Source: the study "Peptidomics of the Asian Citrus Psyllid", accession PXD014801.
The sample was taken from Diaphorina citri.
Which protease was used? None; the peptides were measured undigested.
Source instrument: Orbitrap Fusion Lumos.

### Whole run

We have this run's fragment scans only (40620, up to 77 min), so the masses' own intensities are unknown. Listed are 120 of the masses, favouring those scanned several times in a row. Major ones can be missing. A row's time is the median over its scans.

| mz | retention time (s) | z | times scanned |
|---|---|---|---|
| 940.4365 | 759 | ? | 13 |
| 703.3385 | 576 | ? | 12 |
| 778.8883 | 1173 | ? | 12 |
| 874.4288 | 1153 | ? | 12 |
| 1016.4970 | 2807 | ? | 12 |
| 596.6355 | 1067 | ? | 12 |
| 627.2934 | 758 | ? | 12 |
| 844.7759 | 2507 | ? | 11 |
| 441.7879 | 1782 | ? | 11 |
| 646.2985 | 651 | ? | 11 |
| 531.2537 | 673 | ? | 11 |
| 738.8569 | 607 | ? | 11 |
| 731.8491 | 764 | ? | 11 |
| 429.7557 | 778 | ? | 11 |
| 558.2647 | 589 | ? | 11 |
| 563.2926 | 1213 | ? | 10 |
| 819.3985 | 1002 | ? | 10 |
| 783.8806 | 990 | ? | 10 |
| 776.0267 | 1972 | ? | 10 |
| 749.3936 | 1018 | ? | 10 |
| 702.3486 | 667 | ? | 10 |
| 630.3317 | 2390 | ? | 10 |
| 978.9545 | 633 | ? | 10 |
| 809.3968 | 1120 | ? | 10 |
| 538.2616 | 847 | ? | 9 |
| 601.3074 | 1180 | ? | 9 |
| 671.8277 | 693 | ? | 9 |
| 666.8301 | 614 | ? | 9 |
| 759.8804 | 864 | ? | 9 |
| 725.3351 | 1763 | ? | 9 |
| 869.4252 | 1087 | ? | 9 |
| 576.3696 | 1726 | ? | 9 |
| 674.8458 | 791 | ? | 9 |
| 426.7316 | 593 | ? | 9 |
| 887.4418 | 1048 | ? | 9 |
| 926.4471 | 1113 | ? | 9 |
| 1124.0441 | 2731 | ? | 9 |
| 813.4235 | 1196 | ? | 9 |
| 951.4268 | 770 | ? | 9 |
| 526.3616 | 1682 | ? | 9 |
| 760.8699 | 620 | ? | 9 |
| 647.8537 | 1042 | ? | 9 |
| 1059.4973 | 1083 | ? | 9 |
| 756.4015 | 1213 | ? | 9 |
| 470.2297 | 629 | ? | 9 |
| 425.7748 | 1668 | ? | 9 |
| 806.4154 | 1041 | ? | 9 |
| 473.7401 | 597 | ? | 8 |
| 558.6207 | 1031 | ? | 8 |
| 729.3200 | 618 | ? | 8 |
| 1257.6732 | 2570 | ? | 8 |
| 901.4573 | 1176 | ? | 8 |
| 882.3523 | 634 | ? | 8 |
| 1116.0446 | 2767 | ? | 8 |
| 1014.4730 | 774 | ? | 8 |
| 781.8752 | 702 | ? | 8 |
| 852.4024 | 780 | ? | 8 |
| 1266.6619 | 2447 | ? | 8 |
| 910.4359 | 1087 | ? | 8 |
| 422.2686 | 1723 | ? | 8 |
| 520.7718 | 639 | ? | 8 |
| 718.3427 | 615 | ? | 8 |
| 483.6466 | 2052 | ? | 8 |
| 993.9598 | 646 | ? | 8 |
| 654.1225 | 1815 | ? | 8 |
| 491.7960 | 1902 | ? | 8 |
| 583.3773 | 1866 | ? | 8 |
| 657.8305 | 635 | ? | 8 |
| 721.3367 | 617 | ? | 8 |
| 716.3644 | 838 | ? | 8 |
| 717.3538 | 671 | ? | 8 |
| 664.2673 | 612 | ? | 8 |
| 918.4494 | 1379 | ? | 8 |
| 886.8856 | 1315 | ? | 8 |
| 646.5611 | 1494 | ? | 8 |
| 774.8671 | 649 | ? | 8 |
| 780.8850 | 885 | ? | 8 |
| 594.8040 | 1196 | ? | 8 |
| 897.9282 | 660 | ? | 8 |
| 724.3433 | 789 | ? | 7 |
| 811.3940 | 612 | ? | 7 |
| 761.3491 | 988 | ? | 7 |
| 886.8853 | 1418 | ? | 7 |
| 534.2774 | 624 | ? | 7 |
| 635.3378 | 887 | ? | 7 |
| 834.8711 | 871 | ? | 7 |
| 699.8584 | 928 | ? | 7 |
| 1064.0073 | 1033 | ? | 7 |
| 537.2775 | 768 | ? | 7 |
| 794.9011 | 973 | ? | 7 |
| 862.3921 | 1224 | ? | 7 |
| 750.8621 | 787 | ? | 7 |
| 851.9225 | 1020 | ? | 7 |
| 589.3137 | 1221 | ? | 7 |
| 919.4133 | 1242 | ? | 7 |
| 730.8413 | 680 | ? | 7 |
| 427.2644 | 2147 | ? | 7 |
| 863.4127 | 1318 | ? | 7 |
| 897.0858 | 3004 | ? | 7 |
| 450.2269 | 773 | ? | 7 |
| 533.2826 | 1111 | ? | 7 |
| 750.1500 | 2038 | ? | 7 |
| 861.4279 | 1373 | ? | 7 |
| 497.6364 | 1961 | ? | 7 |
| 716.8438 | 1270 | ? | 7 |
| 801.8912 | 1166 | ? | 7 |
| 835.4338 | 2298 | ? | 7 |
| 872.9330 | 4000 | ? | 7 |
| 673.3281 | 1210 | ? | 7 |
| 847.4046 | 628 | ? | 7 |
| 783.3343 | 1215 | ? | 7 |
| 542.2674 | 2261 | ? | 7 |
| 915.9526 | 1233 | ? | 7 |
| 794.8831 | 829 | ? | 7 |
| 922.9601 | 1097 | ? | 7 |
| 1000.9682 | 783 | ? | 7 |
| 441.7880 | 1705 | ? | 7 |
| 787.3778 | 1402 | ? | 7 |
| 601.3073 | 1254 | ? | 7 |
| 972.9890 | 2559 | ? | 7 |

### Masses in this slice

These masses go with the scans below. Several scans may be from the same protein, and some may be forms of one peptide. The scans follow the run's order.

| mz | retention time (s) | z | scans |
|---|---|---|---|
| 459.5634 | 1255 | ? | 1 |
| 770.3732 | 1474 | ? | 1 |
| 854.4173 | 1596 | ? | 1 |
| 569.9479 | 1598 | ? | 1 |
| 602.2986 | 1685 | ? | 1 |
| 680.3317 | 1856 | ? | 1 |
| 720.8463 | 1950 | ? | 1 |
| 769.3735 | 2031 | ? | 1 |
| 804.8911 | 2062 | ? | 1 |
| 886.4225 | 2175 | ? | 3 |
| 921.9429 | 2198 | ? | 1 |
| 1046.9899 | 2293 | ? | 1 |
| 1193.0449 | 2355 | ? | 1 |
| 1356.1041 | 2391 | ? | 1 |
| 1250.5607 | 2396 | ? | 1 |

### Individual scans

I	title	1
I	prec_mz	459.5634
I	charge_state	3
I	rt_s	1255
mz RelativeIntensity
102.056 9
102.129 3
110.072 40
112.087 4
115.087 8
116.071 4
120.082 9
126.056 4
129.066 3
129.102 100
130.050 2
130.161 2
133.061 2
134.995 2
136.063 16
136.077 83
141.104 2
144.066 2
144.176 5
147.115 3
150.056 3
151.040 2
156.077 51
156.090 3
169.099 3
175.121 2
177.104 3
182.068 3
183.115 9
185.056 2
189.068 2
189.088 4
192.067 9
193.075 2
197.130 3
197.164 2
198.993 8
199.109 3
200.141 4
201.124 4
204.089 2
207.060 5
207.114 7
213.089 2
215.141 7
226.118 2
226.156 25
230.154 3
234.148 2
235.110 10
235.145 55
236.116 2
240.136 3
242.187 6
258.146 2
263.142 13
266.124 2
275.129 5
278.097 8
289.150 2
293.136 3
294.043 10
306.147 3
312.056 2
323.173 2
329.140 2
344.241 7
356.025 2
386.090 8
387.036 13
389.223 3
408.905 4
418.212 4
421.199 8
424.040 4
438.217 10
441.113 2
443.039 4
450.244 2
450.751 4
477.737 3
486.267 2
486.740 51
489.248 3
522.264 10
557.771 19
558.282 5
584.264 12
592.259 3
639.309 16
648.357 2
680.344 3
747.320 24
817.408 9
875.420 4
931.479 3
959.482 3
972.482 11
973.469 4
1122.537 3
Assignment: VYAAPKYYGAHH
Certainty: 99%
Protein: Adhesive plaque matrix protein-like (LOC103514031, A0A1S4EHC4)
Ions assigned:
  156.08 y1
  293.14 y2
  421.20 y4
  584.26 y5
  747.32 y6
  875.42 y7
  438.22 y7++
  972.48 y8
  486.74 y8++
  522.26 y9++
  557.77 y10++
  639.31 y11++
  263.14 b2
  275.13 y2-H2O
  235.15 a2
  129.07 internal-GA
  141.10 internal-AP-CO
  169.10 internal-AP
  207.11 internal-YA-CO
  226.16 internal-PK
  235.11 internal-YA
  240.14 internal-AAP
  266.12 internal-GAH
  306.15 internal-YAA
  389.22 internal-PKY
  680.34 internal-PKYYGA
  110.07 imm(H)
  136.08 imm(Y)

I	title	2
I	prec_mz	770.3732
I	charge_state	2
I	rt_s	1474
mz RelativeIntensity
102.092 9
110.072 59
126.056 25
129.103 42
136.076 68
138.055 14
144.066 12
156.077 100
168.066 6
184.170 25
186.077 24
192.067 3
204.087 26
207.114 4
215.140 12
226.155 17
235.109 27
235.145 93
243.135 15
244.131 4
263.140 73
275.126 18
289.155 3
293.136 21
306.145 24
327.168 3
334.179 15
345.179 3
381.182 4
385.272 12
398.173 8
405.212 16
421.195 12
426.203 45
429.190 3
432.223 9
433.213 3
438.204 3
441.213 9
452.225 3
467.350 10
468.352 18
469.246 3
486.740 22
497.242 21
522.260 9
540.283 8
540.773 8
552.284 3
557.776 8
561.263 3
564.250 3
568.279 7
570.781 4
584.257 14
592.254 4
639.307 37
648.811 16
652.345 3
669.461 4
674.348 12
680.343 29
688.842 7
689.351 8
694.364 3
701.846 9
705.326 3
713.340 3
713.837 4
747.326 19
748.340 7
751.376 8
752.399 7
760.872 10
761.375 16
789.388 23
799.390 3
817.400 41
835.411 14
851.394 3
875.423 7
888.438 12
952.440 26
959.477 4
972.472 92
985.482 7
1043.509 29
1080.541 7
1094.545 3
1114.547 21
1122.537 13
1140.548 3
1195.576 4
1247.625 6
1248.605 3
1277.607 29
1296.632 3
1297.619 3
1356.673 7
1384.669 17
Relative to scan 1, this peptide measures about 163.06 Da heavier. The peaks in common include that scan's y5, y6, y7, y8, y8++, y9++, y10++ and y11++. Shifted by that mass: that scan's b2 to 426.20 (b3 here).
Assignment: YVYAAPKYYGAHH
Certainty: 99%
Protein: Adhesive plaque matrix protein-like (LOC103514031, A0A1S4EHC4)
Ions assigned:
  156.08 y1
  293.14 y2
  421.20 y4
  584.26 y5
  747.33 y6
  875.42 y7
  972.47 y8
  486.74 y8++
  1043.51 y9
  522.26 y9++
  1114.55 y10
  557.78 y10++
  1277.61 y11
  639.31 y11++
  688.84 y12++
  263.14 b2
  426.20 b3
  497.24 b4
  568.28 b5
  1247.63 b11
  1384.67 b12
  275.13 y2-H2O
  235.15 a2
  469.25 a4
  540.28 a5
  1356.67 a12
  761.38 precursor-H2O++
  207.11 internal-YA-CO
  226.16 internal-PK
  235.11 internal-YA
  306.15 internal-YAA
  334.18 internal-VYA
  405.21 internal-VYAA
  429.19 internal-YGAH
  552.28 internal-PKYY
  680.34 internal-PKYYGA
  110.07 imm(H)
  136.08 imm(Y)

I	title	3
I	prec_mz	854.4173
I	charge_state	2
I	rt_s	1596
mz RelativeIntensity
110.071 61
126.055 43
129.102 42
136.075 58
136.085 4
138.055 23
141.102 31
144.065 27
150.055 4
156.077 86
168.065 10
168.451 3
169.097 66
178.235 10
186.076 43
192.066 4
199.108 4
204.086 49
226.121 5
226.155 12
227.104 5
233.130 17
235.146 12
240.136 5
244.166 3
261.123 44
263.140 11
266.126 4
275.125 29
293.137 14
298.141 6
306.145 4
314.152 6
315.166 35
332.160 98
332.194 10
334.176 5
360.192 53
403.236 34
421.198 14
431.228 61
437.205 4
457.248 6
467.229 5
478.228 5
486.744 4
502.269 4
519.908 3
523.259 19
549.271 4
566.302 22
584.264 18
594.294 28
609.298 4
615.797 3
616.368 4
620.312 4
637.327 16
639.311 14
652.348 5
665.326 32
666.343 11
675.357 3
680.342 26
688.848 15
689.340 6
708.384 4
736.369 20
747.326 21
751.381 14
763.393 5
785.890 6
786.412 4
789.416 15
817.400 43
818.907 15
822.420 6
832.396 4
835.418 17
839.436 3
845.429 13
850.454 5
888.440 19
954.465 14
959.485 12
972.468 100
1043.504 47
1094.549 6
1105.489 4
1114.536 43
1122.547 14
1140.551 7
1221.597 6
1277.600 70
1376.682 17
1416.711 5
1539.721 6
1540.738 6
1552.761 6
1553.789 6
Relative to scan 2, this peptide measures about 168.09 Da heavier. The peaks in common include scan 2's y6, y8, y8++, y9, y10, y11, y11++ and y12++. Moved by the same mass: scan 2's b2 to 431.23 (b4 here), b3 to 594.29 (b5 here), b4 to 665.33 (b6 here), b5 to 736.37 (b7 here), b12 to 1552.76 (b14 here).
Assignment: APYVYAAPKYYGAHH
Certainty: 99%
Protein: Adhesive plaque matrix protein-like (LOC103514031, A0A1S4EHC4)
Ions assigned:
  156.08 y1
  293.14 y2
  421.20 y4
  584.26 y5
  747.33 y6
  972.47 y8
  486.74 y8++
  1043.50 y9
  1114.54 y10
  1277.60 y11
  639.31 y11++
  1376.68 y12
  688.85 y12++
  1539.72 y13
  818.91 y14++
  169.10 b2
  332.16 b3
  431.23 b4
  594.29 b5
  665.33 b6
  736.37 b7
  1552.76 b14
  275.13 y2-H2O
  478.23 y8-NH3++
  549.27 y10-NH3++
  314.15 b3-H2O
  141.10 a2
  403.24 a4
  566.30 a5
  226.16 internal-PK
  233.13 internal-PY-CO
  235.15 internal-YV-CO
  240.14 internal-AAP
  261.12 internal-PY
  263.14 internal-YV
  266.13 internal-GAH
  306.15 internal-YAA
  334.18 internal-VYA
  360.19 internal-PYV
  523.26 internal-PYVY
  680.34 internal-PKYYGA
  110.07 imm(H)
  136.08 imm(Y)

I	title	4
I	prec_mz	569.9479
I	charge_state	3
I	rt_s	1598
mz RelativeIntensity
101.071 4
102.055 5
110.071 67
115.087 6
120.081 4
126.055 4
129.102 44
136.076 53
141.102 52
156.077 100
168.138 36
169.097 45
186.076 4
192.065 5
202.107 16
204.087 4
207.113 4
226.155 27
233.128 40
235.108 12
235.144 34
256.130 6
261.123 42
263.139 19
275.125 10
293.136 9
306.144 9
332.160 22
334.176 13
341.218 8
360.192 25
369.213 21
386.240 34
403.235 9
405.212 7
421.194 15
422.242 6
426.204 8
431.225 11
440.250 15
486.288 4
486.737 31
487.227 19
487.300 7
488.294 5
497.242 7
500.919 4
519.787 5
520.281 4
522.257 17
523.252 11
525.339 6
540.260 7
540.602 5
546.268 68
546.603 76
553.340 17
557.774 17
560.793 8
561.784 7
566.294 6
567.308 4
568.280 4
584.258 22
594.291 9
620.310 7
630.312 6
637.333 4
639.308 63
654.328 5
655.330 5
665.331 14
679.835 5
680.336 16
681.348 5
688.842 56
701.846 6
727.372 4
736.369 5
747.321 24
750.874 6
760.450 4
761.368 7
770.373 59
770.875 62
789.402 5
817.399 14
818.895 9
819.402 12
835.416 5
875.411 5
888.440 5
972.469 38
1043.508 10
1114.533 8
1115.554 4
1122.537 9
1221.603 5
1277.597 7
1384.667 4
The same neutral mass as scan 3, at another charge and at about the same time. The peaks in common include that scan's y8, y8++, y9, y10, y11, y11++, y12++ and y14++.
Assignment: APYVYAAPKYYGAHH
Certainty: 99%
Protein: Adhesive plaque matrix protein-like (LOC103514031, A0A1S4EHC4)
Ions assigned:
  156.08 y1
  293.14 y2
  421.19 y4
  584.26 y5
  747.32 y6
  875.41 y7
  972.47 y8
  486.74 y8++
  1043.51 y9
  522.26 y9++
  1114.53 y10
  557.77 y10++
  1277.60 y11
  639.31 y11++
  688.84 y12++
  770.37 y13++
  818.90 y14++
  546.27 y14+++
  169.10 b2
  332.16 b3
  431.23 b4
  594.29 b5
  665.33 b6
  736.37 b7
  275.13 y2-H2O
  141.10 a2
  403.24 a4
  566.29 a5
  637.33 a6
  207.11 internal-YA-CO
  226.16 internal-PK
  233.13 internal-PY-CO
  235.11 internal-YA
  235.14 internal-YV-CO
  261.12 internal-PY
  263.14 internal-YV
  306.14 internal-YAA
  334.18 internal-VYA
  360.19 internal-PYV
  405.21 internal-VYAA
  426.20 internal-YVY
  497.24 internal-YVYA
  523.25 internal-PYVY
  680.34 internal-PKYYGA
  110.07 imm(H)
  136.08 imm(Y)
  546.60 y14+++ 13C
  770.88 y13++ 13C
  819.40 y14++ 13C

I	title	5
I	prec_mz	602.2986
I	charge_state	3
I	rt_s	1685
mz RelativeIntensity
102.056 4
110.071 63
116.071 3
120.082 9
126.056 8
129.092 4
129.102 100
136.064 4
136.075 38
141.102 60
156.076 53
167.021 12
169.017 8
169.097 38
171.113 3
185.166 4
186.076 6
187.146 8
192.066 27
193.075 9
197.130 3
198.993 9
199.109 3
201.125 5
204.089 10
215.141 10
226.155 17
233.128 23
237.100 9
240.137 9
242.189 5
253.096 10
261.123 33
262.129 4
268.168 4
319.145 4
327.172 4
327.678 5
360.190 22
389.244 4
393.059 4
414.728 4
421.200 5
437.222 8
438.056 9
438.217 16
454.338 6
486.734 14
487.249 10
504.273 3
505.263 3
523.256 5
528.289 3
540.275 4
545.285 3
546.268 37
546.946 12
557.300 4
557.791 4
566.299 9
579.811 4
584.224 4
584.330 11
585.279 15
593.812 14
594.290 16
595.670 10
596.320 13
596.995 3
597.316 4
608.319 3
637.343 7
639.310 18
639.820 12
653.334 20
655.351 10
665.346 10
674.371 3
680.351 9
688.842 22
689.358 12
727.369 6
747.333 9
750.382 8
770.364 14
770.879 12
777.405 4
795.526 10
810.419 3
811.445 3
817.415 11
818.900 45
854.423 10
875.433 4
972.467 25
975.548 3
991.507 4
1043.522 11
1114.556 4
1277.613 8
Against scan 4, this peptide measures about 97.05 Da heavier. The peaks in common include scan 4's y9, y10, y11, y11++, y12++, y13++, y14++ and y14+++. Moved by the same mass: that scan's b4 to 528.29 (b5 here).
Assignment: PAPYVYAAPKYYGAHH
Certainty: 99%
Protein: Adhesive plaque matrix protein-like (LOC103514031, A0A1S4EHC4)
Ions assigned:
  156.08 y1
  421.20 y4
  747.33 y6
  875.43 y7
  438.22 y7++
  972.47 y8
  486.73 y8++
  1043.52 y9
  1114.56 y10
  1277.61 y11
  639.31 y11++
  688.84 y12++
  770.36 y13++
  818.90 y14++
  546.27 y14+++
  854.42 y15++
  169.10 b2
  528.29 b5
  141.10 a2
  240.14 internal-AAP
  523.26 internal-PYVY
  110.07 imm(H)
  136.08 imm(Y)

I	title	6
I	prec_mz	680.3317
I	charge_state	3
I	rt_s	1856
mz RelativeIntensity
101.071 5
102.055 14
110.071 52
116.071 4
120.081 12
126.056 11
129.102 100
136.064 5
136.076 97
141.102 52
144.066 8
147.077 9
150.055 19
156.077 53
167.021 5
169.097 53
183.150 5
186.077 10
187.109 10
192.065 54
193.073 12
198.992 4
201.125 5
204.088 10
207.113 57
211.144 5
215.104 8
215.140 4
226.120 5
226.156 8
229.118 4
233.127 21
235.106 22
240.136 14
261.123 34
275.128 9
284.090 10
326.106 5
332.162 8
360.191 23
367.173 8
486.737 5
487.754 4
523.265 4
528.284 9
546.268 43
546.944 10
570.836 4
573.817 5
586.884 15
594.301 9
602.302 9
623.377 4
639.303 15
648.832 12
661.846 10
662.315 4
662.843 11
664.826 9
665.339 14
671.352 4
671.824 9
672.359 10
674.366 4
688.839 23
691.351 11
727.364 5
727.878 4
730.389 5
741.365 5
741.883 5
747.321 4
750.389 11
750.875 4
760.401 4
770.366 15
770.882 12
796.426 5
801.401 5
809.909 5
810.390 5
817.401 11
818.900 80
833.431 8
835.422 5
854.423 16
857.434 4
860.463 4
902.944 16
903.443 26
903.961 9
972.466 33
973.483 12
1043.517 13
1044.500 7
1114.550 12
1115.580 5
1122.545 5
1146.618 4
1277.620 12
Compared with scan 5, this peptide measures about 234.10 Da heavier. Shared peaks include that scan's y9, y10, y11, y11++, y12++, y13++, y14++ and y15++.
Assignment: YAPAPYVYAAPKYYGAHH
Certainty: 99%
Protein: Adhesive plaque matrix protein-like (LOC103514031, A0A1S4EHC4)
Ions assigned:
  156.08 y1
  747.32 y6
  972.47 y8
  486.74 y8++
  1043.52 y9
  1114.55 y10
  1277.62 y11
  639.30 y11++
  688.84 y12++
  770.37 y13++
  818.90 y14++
  854.42 y15++
  902.94 y16++
  602.30 y16+++
  235.11 b2
  332.16 b3
  809.91 b14++
  810.39 y14-NH3++
  801.40 b14-NH3++
  207.11 a2
  240.14 internal-APA
  360.19 internal-PYV
  528.28 internal-PAPYV
  110.07 imm(H)
  136.08 imm(Y)
  903.44 y16++ 13C

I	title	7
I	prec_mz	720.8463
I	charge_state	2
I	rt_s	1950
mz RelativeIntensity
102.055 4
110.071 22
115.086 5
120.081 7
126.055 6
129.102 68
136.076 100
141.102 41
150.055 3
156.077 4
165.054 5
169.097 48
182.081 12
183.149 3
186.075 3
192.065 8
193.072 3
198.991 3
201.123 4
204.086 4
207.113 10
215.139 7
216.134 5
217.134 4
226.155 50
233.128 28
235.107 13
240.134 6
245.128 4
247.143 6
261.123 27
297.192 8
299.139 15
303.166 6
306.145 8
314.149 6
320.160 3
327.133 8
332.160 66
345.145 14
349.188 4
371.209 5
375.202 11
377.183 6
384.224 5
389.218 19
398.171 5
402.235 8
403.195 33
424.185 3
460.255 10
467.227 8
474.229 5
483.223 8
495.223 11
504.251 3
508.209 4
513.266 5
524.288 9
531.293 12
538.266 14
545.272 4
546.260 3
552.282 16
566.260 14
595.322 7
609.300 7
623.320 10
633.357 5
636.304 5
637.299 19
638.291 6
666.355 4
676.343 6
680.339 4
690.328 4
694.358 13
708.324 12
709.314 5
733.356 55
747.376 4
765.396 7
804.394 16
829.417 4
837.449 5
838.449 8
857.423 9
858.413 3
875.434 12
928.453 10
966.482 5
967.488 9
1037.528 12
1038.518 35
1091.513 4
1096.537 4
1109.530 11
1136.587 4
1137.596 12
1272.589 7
Assignment: APYAYAAPKYYY
Certainty: 99%
Protein: Adhesive plaque matrix protein-like (LOC103514031, A0A1S4EHC4)
Ions assigned:
  182.08 y1
  345.15 y2
  508.21 y3
  636.30 y4
  733.36 y5
  804.39 y6
  875.43 y7
  1109.53 y9
  1272.59 y10
  169.10 b2
  332.16 b3
  403.20 b4
  566.26 b5
  637.30 b6
  708.32 b7
  1096.54 b10
  327.13 y2-H2O
  858.41 y7-NH3
  314.15 b3-H2O
  690.33 b7-H2O
  141.10 a2
  375.20 a4
  538.27 a5
  609.30 a6
  680.34 a7
  240.13 internal-AAP
  297.19 internal-APK
  306.15 internal-AYA
  377.18 internal-AYAA
  389.22 internal-PKY
  398.17 internal-YAY
  460.26 internal-APKY
  495.22 internal-PYAY
  552.28 internal-PKYY
  136.08 imm(Y)

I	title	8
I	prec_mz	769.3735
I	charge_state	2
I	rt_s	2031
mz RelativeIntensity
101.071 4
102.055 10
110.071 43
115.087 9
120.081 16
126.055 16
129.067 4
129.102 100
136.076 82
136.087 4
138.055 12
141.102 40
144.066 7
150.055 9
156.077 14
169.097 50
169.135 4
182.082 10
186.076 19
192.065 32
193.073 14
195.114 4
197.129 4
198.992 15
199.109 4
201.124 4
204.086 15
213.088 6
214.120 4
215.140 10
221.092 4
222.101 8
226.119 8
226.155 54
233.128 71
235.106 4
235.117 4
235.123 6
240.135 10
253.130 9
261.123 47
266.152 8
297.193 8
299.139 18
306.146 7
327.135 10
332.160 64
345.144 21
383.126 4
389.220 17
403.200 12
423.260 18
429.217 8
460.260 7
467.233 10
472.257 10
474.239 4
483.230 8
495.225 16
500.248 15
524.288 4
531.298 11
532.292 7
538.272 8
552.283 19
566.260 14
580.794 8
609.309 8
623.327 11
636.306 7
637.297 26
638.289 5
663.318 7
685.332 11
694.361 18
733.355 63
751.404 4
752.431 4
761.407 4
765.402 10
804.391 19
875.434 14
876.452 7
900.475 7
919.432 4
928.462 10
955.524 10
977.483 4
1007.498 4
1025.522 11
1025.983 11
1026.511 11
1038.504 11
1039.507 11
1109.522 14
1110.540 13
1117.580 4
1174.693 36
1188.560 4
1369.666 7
Relative to scan 7, the neutral mass is about 97.05 Da heavier. Shared peaks include that scan's y1, y2, y4, y5, y6, y7 and y9. Shifted by that mass: that scan's b2 to 266.15 (b3 here), b3 to 429.22 (b4 here), b4 to 500.25 (b5 here), b5 to 663.32 (b6 here), y10 to 1369.67 (y11 here).
Assignment: PAPYAYAAPKYYY
Certainty: 99%
Protein: Adhesive plaque matrix protein-like (LOC103514031, A0A1S4EHC4)
Ions assigned:
  182.08 y1
  345.14 y2
  636.31 y4
  733.36 y5
  804.39 y6
  875.43 y7
  1038.50 y8
  1109.52 y9
  1369.67 y11
  685.33 y11++
  169.10 b2
  266.15 b3
  429.22 b4
  500.25 b5
  663.32 b6
  327.14 y2-H2O
  141.10 a2
  472.26 a5
  240.14 internal-AAP
  297.19 internal-APK
  306.15 internal-AYA
  332.16 internal-APY
  389.22 internal-PKY
  403.20 internal-APYA
  460.26 internal-APKY
  495.23 internal-PYAY
  552.28 internal-PKYY
  566.26 internal-PYAYA
  637.30 internal-PYAYAA
  136.08 imm(Y)
  1039.51 y8 13C

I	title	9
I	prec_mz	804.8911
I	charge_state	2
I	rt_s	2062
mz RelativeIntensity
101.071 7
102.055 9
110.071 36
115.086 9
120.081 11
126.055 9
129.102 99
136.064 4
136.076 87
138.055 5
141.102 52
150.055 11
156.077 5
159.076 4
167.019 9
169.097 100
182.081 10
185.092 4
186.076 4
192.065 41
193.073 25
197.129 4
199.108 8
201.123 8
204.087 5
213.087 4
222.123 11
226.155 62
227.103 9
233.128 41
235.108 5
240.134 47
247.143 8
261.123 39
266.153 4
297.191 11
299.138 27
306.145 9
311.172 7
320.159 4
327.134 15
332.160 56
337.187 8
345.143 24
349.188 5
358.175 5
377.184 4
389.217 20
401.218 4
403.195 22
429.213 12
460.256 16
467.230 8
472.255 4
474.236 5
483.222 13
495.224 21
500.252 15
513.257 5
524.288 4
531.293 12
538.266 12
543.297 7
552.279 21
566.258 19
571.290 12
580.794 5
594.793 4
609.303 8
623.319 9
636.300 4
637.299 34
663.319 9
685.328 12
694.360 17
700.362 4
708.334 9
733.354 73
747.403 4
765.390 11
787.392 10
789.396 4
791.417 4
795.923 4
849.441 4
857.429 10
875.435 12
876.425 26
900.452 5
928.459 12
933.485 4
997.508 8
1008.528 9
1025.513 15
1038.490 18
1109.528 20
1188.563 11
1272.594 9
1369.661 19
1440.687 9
Compared with scan 8, this peptide measures about 71.04 Da heavier. Shared peaks include that scan's y2, y4, y5, y7, y8, y9, y11 and y11++. Shifted by that mass: that scan's b2 to 240.13 (b3 here), b3 to 337.19 (b4 here), b4 to 500.25 (b5 here), b5 to 571.29 (b6 here).
Assignment: APAPYAYAAPKYYY
Certainty: 99%
Protein: Adhesive plaque matrix protein-like (LOC103514031, A0A1S4EHC4)
Ions assigned:
  182.08 y1
  345.14 y2
  636.30 y4
  733.35 y5
  875.44 y7
  1038.49 y8
  1109.53 y9
  1272.59 y10
  1369.66 y11
  685.33 y11++
  1440.69 y12
  169.10 b2
  240.13 b3
  337.19 b4
  500.25 b5
  571.29 b6
  876.43 b9
  327.13 y2-H2O
  222.12 b3-H2O
  141.10 a2
  472.26 a5
  297.19 internal-APK
  306.15 internal-AYA
  332.16 internal-APY
  377.18 internal-AYAA
  389.22 internal-PKY
  403.20 internal-APYA
  429.21 internal-PAPY
  460.26 internal-APKY
  495.22 internal-PYAY
  552.28 internal-PKYY
  566.26 internal-PYAYA
  637.30 internal-PYAYAA
  136.08 imm(Y)

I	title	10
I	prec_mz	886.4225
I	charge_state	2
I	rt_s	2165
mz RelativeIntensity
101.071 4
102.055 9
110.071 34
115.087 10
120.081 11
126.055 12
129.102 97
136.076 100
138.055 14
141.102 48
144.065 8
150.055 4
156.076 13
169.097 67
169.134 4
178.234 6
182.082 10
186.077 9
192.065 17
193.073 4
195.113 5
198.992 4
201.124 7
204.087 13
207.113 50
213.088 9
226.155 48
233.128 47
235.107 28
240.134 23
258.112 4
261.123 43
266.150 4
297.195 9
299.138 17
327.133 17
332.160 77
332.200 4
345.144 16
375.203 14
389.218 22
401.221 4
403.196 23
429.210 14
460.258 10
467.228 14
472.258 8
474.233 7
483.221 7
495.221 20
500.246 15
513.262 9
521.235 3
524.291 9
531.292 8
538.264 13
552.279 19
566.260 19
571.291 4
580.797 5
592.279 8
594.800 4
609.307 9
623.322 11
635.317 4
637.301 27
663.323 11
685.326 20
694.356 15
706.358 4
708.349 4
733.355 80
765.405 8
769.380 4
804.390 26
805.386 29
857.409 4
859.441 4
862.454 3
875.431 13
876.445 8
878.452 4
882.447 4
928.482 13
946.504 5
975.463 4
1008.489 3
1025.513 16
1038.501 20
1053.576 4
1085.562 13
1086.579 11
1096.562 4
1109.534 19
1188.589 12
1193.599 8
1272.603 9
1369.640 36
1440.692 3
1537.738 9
Against scan 9, the neutral mass is about 163.06 Da heavier. The peaks in common include that scan's y5, y7, y8, y9, y10, y11, y11++ and y12. Moved by the same mass: that scan's b2 to 332.16 (b3 here), b3 to 403.20 (b4 here), b4 to 500.25 (b5 here), b5 to 663.32 (b6 here).
Assignment: YAPAPYAYAAPKYYY
Certainty: 99%
Protein: Adhesive plaque matrix protein-like (LOC103514031, A0A1S4EHC4)
Ions assigned:
  182.08 y1
  345.14 y2
  733.36 y5
  804.39 y6
  875.43 y7
  1038.50 y8
  1109.53 y9
  1272.60 y10
  1369.64 y11
  685.33 y11++
  1440.69 y12
  1537.74 y13
  769.38 y13++
  235.11 b2
  332.16 b3
  403.20 b4
  500.25 b5
  663.32 b6
  327.13 y2-H2O
  207.11 a2
  375.20 a4
  472.26 a5
  635.32 a6
  240.13 internal-APA
  266.15 internal-PAP
  297.20 internal-APK
  389.22 internal-PKY
  429.21 internal-PAPY
  460.26 internal-APKY
  495.22 internal-PYAY
  552.28 internal-PKYY
  566.26 internal-PYAYA
  637.30 internal-PYAYAA
  136.08 imm(Y)

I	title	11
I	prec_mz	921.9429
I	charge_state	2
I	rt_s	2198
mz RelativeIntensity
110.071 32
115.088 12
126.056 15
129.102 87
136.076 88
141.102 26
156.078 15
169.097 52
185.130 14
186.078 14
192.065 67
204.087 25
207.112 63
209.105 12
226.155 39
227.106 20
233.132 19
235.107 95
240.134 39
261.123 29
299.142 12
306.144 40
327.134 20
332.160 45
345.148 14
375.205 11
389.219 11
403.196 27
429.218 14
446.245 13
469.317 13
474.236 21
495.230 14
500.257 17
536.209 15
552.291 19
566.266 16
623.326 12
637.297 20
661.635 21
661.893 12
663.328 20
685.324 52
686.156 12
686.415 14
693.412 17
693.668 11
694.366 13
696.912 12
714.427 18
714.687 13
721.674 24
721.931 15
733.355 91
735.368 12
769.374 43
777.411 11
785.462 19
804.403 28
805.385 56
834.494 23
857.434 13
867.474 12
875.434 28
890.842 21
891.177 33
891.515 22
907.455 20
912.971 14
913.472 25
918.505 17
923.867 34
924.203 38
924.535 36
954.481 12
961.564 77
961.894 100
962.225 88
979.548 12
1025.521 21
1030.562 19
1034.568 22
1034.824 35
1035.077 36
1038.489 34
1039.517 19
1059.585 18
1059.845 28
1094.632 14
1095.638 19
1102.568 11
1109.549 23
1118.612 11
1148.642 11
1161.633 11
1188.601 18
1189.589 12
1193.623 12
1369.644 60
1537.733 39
Compared with scan 10, this peptide measures about 71.04 Da heavier. Shared peaks include that scan's y5, y6, y7, y8, y11, y11++, y13 and y13++. Moved by the same mass: that scan's b2 to 306.14 (b3 here), b3 to 403.20 (b4 here), b4 to 474.24 (b5 here).
Assignment: AYAPAPYAYAAPKYYY
Certainty: 99%
Protein: Adhesive plaque matrix protein-like (LOC103514031, A0A1S4EHC4)
Ions assigned:
  345.15 y2
  733.36 y5
  804.40 y6
  875.43 y7
  1038.49 y8
  1369.64 y11
  685.32 y11++
  1537.73 y13
  769.37 y13++
  235.11 b2
  306.14 b3
  403.20 b4
  474.24 b5
  805.39 b8
  327.13 y2-H2O
  207.11 a2
  375.21 a4
  240.13 internal-APA
  332.16 internal-YAP
  389.22 internal-PKY
  637.30 internal-PYAYAA
  136.08 imm(Y)

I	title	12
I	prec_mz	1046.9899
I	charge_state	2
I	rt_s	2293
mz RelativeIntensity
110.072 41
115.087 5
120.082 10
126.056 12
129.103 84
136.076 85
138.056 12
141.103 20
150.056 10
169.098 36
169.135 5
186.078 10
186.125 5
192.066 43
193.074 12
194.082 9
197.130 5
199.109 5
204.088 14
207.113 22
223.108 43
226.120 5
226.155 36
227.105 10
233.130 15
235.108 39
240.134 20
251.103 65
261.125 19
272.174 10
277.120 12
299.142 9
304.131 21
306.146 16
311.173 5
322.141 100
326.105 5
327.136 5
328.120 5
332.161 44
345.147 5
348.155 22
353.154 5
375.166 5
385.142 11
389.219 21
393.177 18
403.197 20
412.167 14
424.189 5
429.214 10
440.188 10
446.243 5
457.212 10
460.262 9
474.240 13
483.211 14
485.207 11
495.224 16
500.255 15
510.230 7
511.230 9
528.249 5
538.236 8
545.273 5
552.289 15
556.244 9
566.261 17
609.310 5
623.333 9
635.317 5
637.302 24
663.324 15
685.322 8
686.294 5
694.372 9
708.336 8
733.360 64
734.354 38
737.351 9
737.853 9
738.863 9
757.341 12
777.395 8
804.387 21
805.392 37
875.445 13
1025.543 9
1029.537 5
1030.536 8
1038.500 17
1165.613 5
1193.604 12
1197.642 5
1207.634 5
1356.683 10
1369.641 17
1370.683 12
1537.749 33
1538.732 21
Relative to scan 11, the neutral mass is about 250.09 Da heavier. Recurring here: that scan's y2, y5, y6, y7, y8, y11, y11++ and y13. Shifted by that mass: that scan's b2 to 485.21 (b4 here), b3 to 556.24 (b5 here).
Assignment: SYAYAPAPYAYAAPKYYY
Certainty: 99%
Protein: Adhesive plaque matrix protein-like (LOC103514031, A0A1S4EHC4)
Ions assigned:
  345.15 y2
  733.36 y5
  804.39 y6
  875.45 y7
  1038.50 y8
  1369.64 y11
  685.32 y11++
  1537.75 y13
  251.10 b2
  322.14 b3
  485.21 b4
  556.24 b5
  327.14 y2-H2O
  304.13 b3-H2O
  538.24 b5-H2O
  223.11 a2
  457.21 a4
  528.25 a5
  240.13 internal-APA
  306.15 internal-AYA
  332.16 internal-YAP
  389.22 internal-PKY
  429.21 internal-PAPY
  460.26 internal-APKY
  495.22 internal-PYAY
  500.26 internal-PAPYA
  552.29 internal-PKYY
  566.26 internal-PYAYA
  637.30 internal-PYAYAA
  136.08 imm(Y)

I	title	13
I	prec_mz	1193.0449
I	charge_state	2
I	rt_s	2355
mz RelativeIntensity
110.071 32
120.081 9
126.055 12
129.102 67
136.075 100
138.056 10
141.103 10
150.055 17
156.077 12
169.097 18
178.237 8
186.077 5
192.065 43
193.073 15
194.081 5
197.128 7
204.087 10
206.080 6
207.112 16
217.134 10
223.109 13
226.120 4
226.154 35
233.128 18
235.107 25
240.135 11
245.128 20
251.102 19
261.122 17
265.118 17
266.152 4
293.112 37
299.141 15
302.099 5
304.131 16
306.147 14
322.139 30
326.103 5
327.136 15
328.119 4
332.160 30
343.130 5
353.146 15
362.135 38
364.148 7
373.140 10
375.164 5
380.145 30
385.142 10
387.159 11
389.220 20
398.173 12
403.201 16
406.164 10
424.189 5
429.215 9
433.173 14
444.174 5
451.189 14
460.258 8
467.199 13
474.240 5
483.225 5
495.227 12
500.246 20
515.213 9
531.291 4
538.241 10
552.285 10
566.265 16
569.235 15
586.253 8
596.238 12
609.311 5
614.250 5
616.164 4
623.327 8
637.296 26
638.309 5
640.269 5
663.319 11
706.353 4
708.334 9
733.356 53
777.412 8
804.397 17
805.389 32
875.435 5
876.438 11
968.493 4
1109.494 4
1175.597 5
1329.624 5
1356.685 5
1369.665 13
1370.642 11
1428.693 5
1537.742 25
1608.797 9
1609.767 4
Against scan 12, this peptide measures about 292.11 Da heavier. Recurring here: that scan's y5, y6, y7, y11 and y13. Shifted by that mass: that scan's b3 to 614.25 (b5 here).
Assignment: YESYAYAPAPYAYAAPKYYY
Certainty: 85%
Protein: Adhesive plaque matrix protein-like (LOC103514031, A0A1S4EHC4)
Ions assigned:
  733.36 y5
  804.40 y6
  875.44 y7
  1369.67 y11
  1537.74 y13
  1608.80 y14
  293.11 b2
  380.15 b3
  614.25 b5
  327.14 y2-H2O
  362.14 b3-H2O
  596.24 b5-H2O
  265.12 a2
  586.25 a5
  240.14 internal-APA
  266.15 internal-PAP
  304.13 internal-SYA-H2O
  306.15 internal-AYA
  322.14 internal-SYA
  332.16 internal-YAP
  389.22 internal-PKY
  398.17 internal-YAY
  403.20 internal-AYAP
  429.22 internal-PAPY
  460.26 internal-APKY
  495.23 internal-PYAY
  552.29 internal-PKYY
  566.27 internal-PYAYA
  663.32 internal-PAPYAY
  136.08 imm(Y)

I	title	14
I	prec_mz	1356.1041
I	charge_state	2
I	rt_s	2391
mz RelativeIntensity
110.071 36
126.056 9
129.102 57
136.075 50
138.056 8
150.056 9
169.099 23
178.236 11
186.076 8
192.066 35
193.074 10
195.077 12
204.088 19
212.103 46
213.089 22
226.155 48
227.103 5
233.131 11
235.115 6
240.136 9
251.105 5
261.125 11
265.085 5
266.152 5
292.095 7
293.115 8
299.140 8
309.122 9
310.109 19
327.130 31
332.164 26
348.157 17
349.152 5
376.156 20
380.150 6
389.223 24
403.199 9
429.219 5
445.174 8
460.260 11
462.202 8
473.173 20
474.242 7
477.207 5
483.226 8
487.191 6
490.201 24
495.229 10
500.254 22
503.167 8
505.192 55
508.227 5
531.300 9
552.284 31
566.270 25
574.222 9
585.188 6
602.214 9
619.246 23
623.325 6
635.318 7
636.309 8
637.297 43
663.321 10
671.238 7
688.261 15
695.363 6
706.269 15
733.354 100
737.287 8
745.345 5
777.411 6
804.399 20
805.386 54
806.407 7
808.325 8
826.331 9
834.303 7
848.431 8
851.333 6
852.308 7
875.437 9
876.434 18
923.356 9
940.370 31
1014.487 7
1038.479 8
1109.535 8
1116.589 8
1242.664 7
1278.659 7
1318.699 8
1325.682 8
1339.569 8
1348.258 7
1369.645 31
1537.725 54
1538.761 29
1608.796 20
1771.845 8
Against scan 13, this peptide measures about 326.12 Da heavier. Recurring here: scan 13's y5, y6, y7, y11, y13 and y14. Moved by the same mass: scan 13's b2 to 619.25 (b5 here), b3 to 706.27 (b6 here), b5 to 940.37 (b8 here).
Assignment: NPDYESYAYAPAPYAYAAPKYYY
Certainty: 99%
Protein: Adhesive plaque matrix protein-like (LOC103514031, A0A1S4EHC4)
Ions assigned:
  636.31 y4
  733.35 y5
  804.40 y6
  875.44 y7
  1038.48 y8
  1109.54 y9
  1369.65 y11
  1537.73 y13
  1608.80 y14
  1771.85 y15
  212.10 b2
  327.13 b3
  490.20 b4
  619.25 b5
  706.27 b6
  940.37 b8
  195.08 b2-NH3
  309.12 b3-H2O
  310.11 b3-NH3
  473.17 b4-NH3
  602.21 b5-NH3
  688.26 b6-H2O
  851.33 b7-H2O
  852.31 b7-NH3
  923.36 b8-NH3
  299.14 a3
  462.20 a4
  240.14 internal-APA
  266.15 internal-PAP
  332.16 internal-YAP
  389.22 internal-PKY
  403.20 internal-AYAP
  460.26 internal-APKY
  495.23 internal-PYAY
  500.25 internal-PAPYA
  505.19 internal-PDYE
  552.28 internal-PKYY
  637.30 internal-PYAYAA
  663.32 internal-PAPYAY
  136.08 imm(Y)

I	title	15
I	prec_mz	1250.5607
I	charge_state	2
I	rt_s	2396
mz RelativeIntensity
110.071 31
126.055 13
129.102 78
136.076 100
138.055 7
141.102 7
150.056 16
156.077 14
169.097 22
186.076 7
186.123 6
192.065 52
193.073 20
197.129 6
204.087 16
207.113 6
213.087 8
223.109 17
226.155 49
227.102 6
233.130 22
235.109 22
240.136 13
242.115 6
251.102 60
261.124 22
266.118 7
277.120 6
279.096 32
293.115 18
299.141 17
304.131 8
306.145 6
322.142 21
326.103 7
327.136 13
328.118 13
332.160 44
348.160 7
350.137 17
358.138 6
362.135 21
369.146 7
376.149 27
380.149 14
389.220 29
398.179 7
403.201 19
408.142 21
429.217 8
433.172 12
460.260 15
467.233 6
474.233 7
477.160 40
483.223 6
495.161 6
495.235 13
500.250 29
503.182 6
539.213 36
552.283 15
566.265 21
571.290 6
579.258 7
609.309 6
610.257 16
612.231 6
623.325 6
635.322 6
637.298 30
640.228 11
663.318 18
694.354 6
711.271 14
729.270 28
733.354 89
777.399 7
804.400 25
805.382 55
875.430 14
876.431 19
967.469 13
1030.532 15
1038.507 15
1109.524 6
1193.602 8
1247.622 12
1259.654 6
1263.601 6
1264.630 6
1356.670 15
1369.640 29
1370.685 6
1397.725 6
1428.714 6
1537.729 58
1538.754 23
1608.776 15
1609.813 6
Relative to scan 13, this peptide measures about 115.03 Da heavier. The peaks in common include scan 13's y5, y6, y7, y11, y13 and y14. Shifted by that mass: that scan's b2 to 408.14 (b3 here), b5 to 729.27 (b6 here).
Assignment: DYESYAYAPAPYAYAAPKYYY
Certainty: 99%
Protein: Adhesive plaque matrix protein-like (LOC103514031, A0A1S4EHC4)
Ions assigned:
  733.35 y5
  804.40 y6
  875.43 y7
  1038.51 y8
  1109.52 y9
  1369.64 y11
  1537.73 y13
  1608.78 y14
  279.10 b2
  408.14 b3
  729.27 b6
  327.14 y2-H2O
  477.16 b4-H2O
  640.23 b5-H2O
  711.27 b6-H2O
  251.10 a2
  380.15 a3
  240.14 internal-APA
  304.13 internal-SYA-H2O
  306.15 internal-AYA
  322.14 internal-SYA
  332.16 internal-YAP
  389.22 internal-PKY
  500.25 internal-PAPYA
  552.28 internal-PKYY
  637.30 internal-PYAYAA
  136.08 imm(Y)

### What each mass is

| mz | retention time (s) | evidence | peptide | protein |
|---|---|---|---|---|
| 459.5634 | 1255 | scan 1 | VYAAPKYYGAHH | Adhesive plaque matrix protein-like (A0A1S4EHC4) |
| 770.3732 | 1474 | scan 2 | YVYAAPKYYGAHH | Adhesive plaque matrix protein-like (A0A1S4EHC4) |
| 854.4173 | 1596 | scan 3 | APYVYAAPKYYGAHH | Adhesive plaque matrix protein-like (A0A1S4EHC4) |
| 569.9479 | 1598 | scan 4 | APYVYAAPKYYGAHH | Adhesive plaque matrix protein-like (A0A1S4EHC4) |
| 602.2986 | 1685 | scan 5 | PAPYVYAAPKYYGAHH | Adhesive plaque matrix protein-like (A0A1S4EHC4) |
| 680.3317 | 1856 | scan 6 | YAPAPYVYAAPKYYGAHH | Adhesive plaque matrix protein-like (A0A1S4EHC4) |
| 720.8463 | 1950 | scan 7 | APYAYAAPKYYY | Adhesive plaque matrix protein-like (A0A1S4EHC4) |
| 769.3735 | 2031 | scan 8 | PAPYAYAAPKYYY | Adhesive plaque matrix protein-like (A0A1S4EHC4) |
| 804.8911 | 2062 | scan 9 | APAPYAYAAPKYYY | Adhesive plaque matrix protein-like (A0A1S4EHC4) |
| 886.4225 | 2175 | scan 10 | YAPAPYAYAAPKYYY | Adhesive plaque matrix protein-like (A0A1S4EHC4) |
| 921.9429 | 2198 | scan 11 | AYAPAPYAYAAPKYYY | Adhesive plaque matrix protein-like (A0A1S4EHC4) |
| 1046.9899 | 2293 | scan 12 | SYAYAPAPYAYAAPKYYY | Adhesive plaque matrix protein-like (A0A1S4EHC4) |
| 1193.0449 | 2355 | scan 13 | YESYAYAPAPYAYAAPKYYY | Adhesive plaque matrix protein-like (A0A1S4EHC4) |
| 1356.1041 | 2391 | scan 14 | NPDYESYAYAPAPYAYAAPKYYY | Adhesive plaque matrix protein-like (A0A1S4EHC4) |
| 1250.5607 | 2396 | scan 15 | DYESYAYAPAPYAYAAPKYYY | Adhesive plaque matrix protein-like (A0A1S4EHC4) |

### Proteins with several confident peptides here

- Scans 1, 2, 3, 4, 5, 6, 7, 8, 9, 10, 11, 12, 13, 14 and 15: 14 peptides of Adhesive plaque matrix protein-like (LOC103514031, A0A1S4EHC4). These scans cover residues 467-489 and 721-738 of its 738 residues.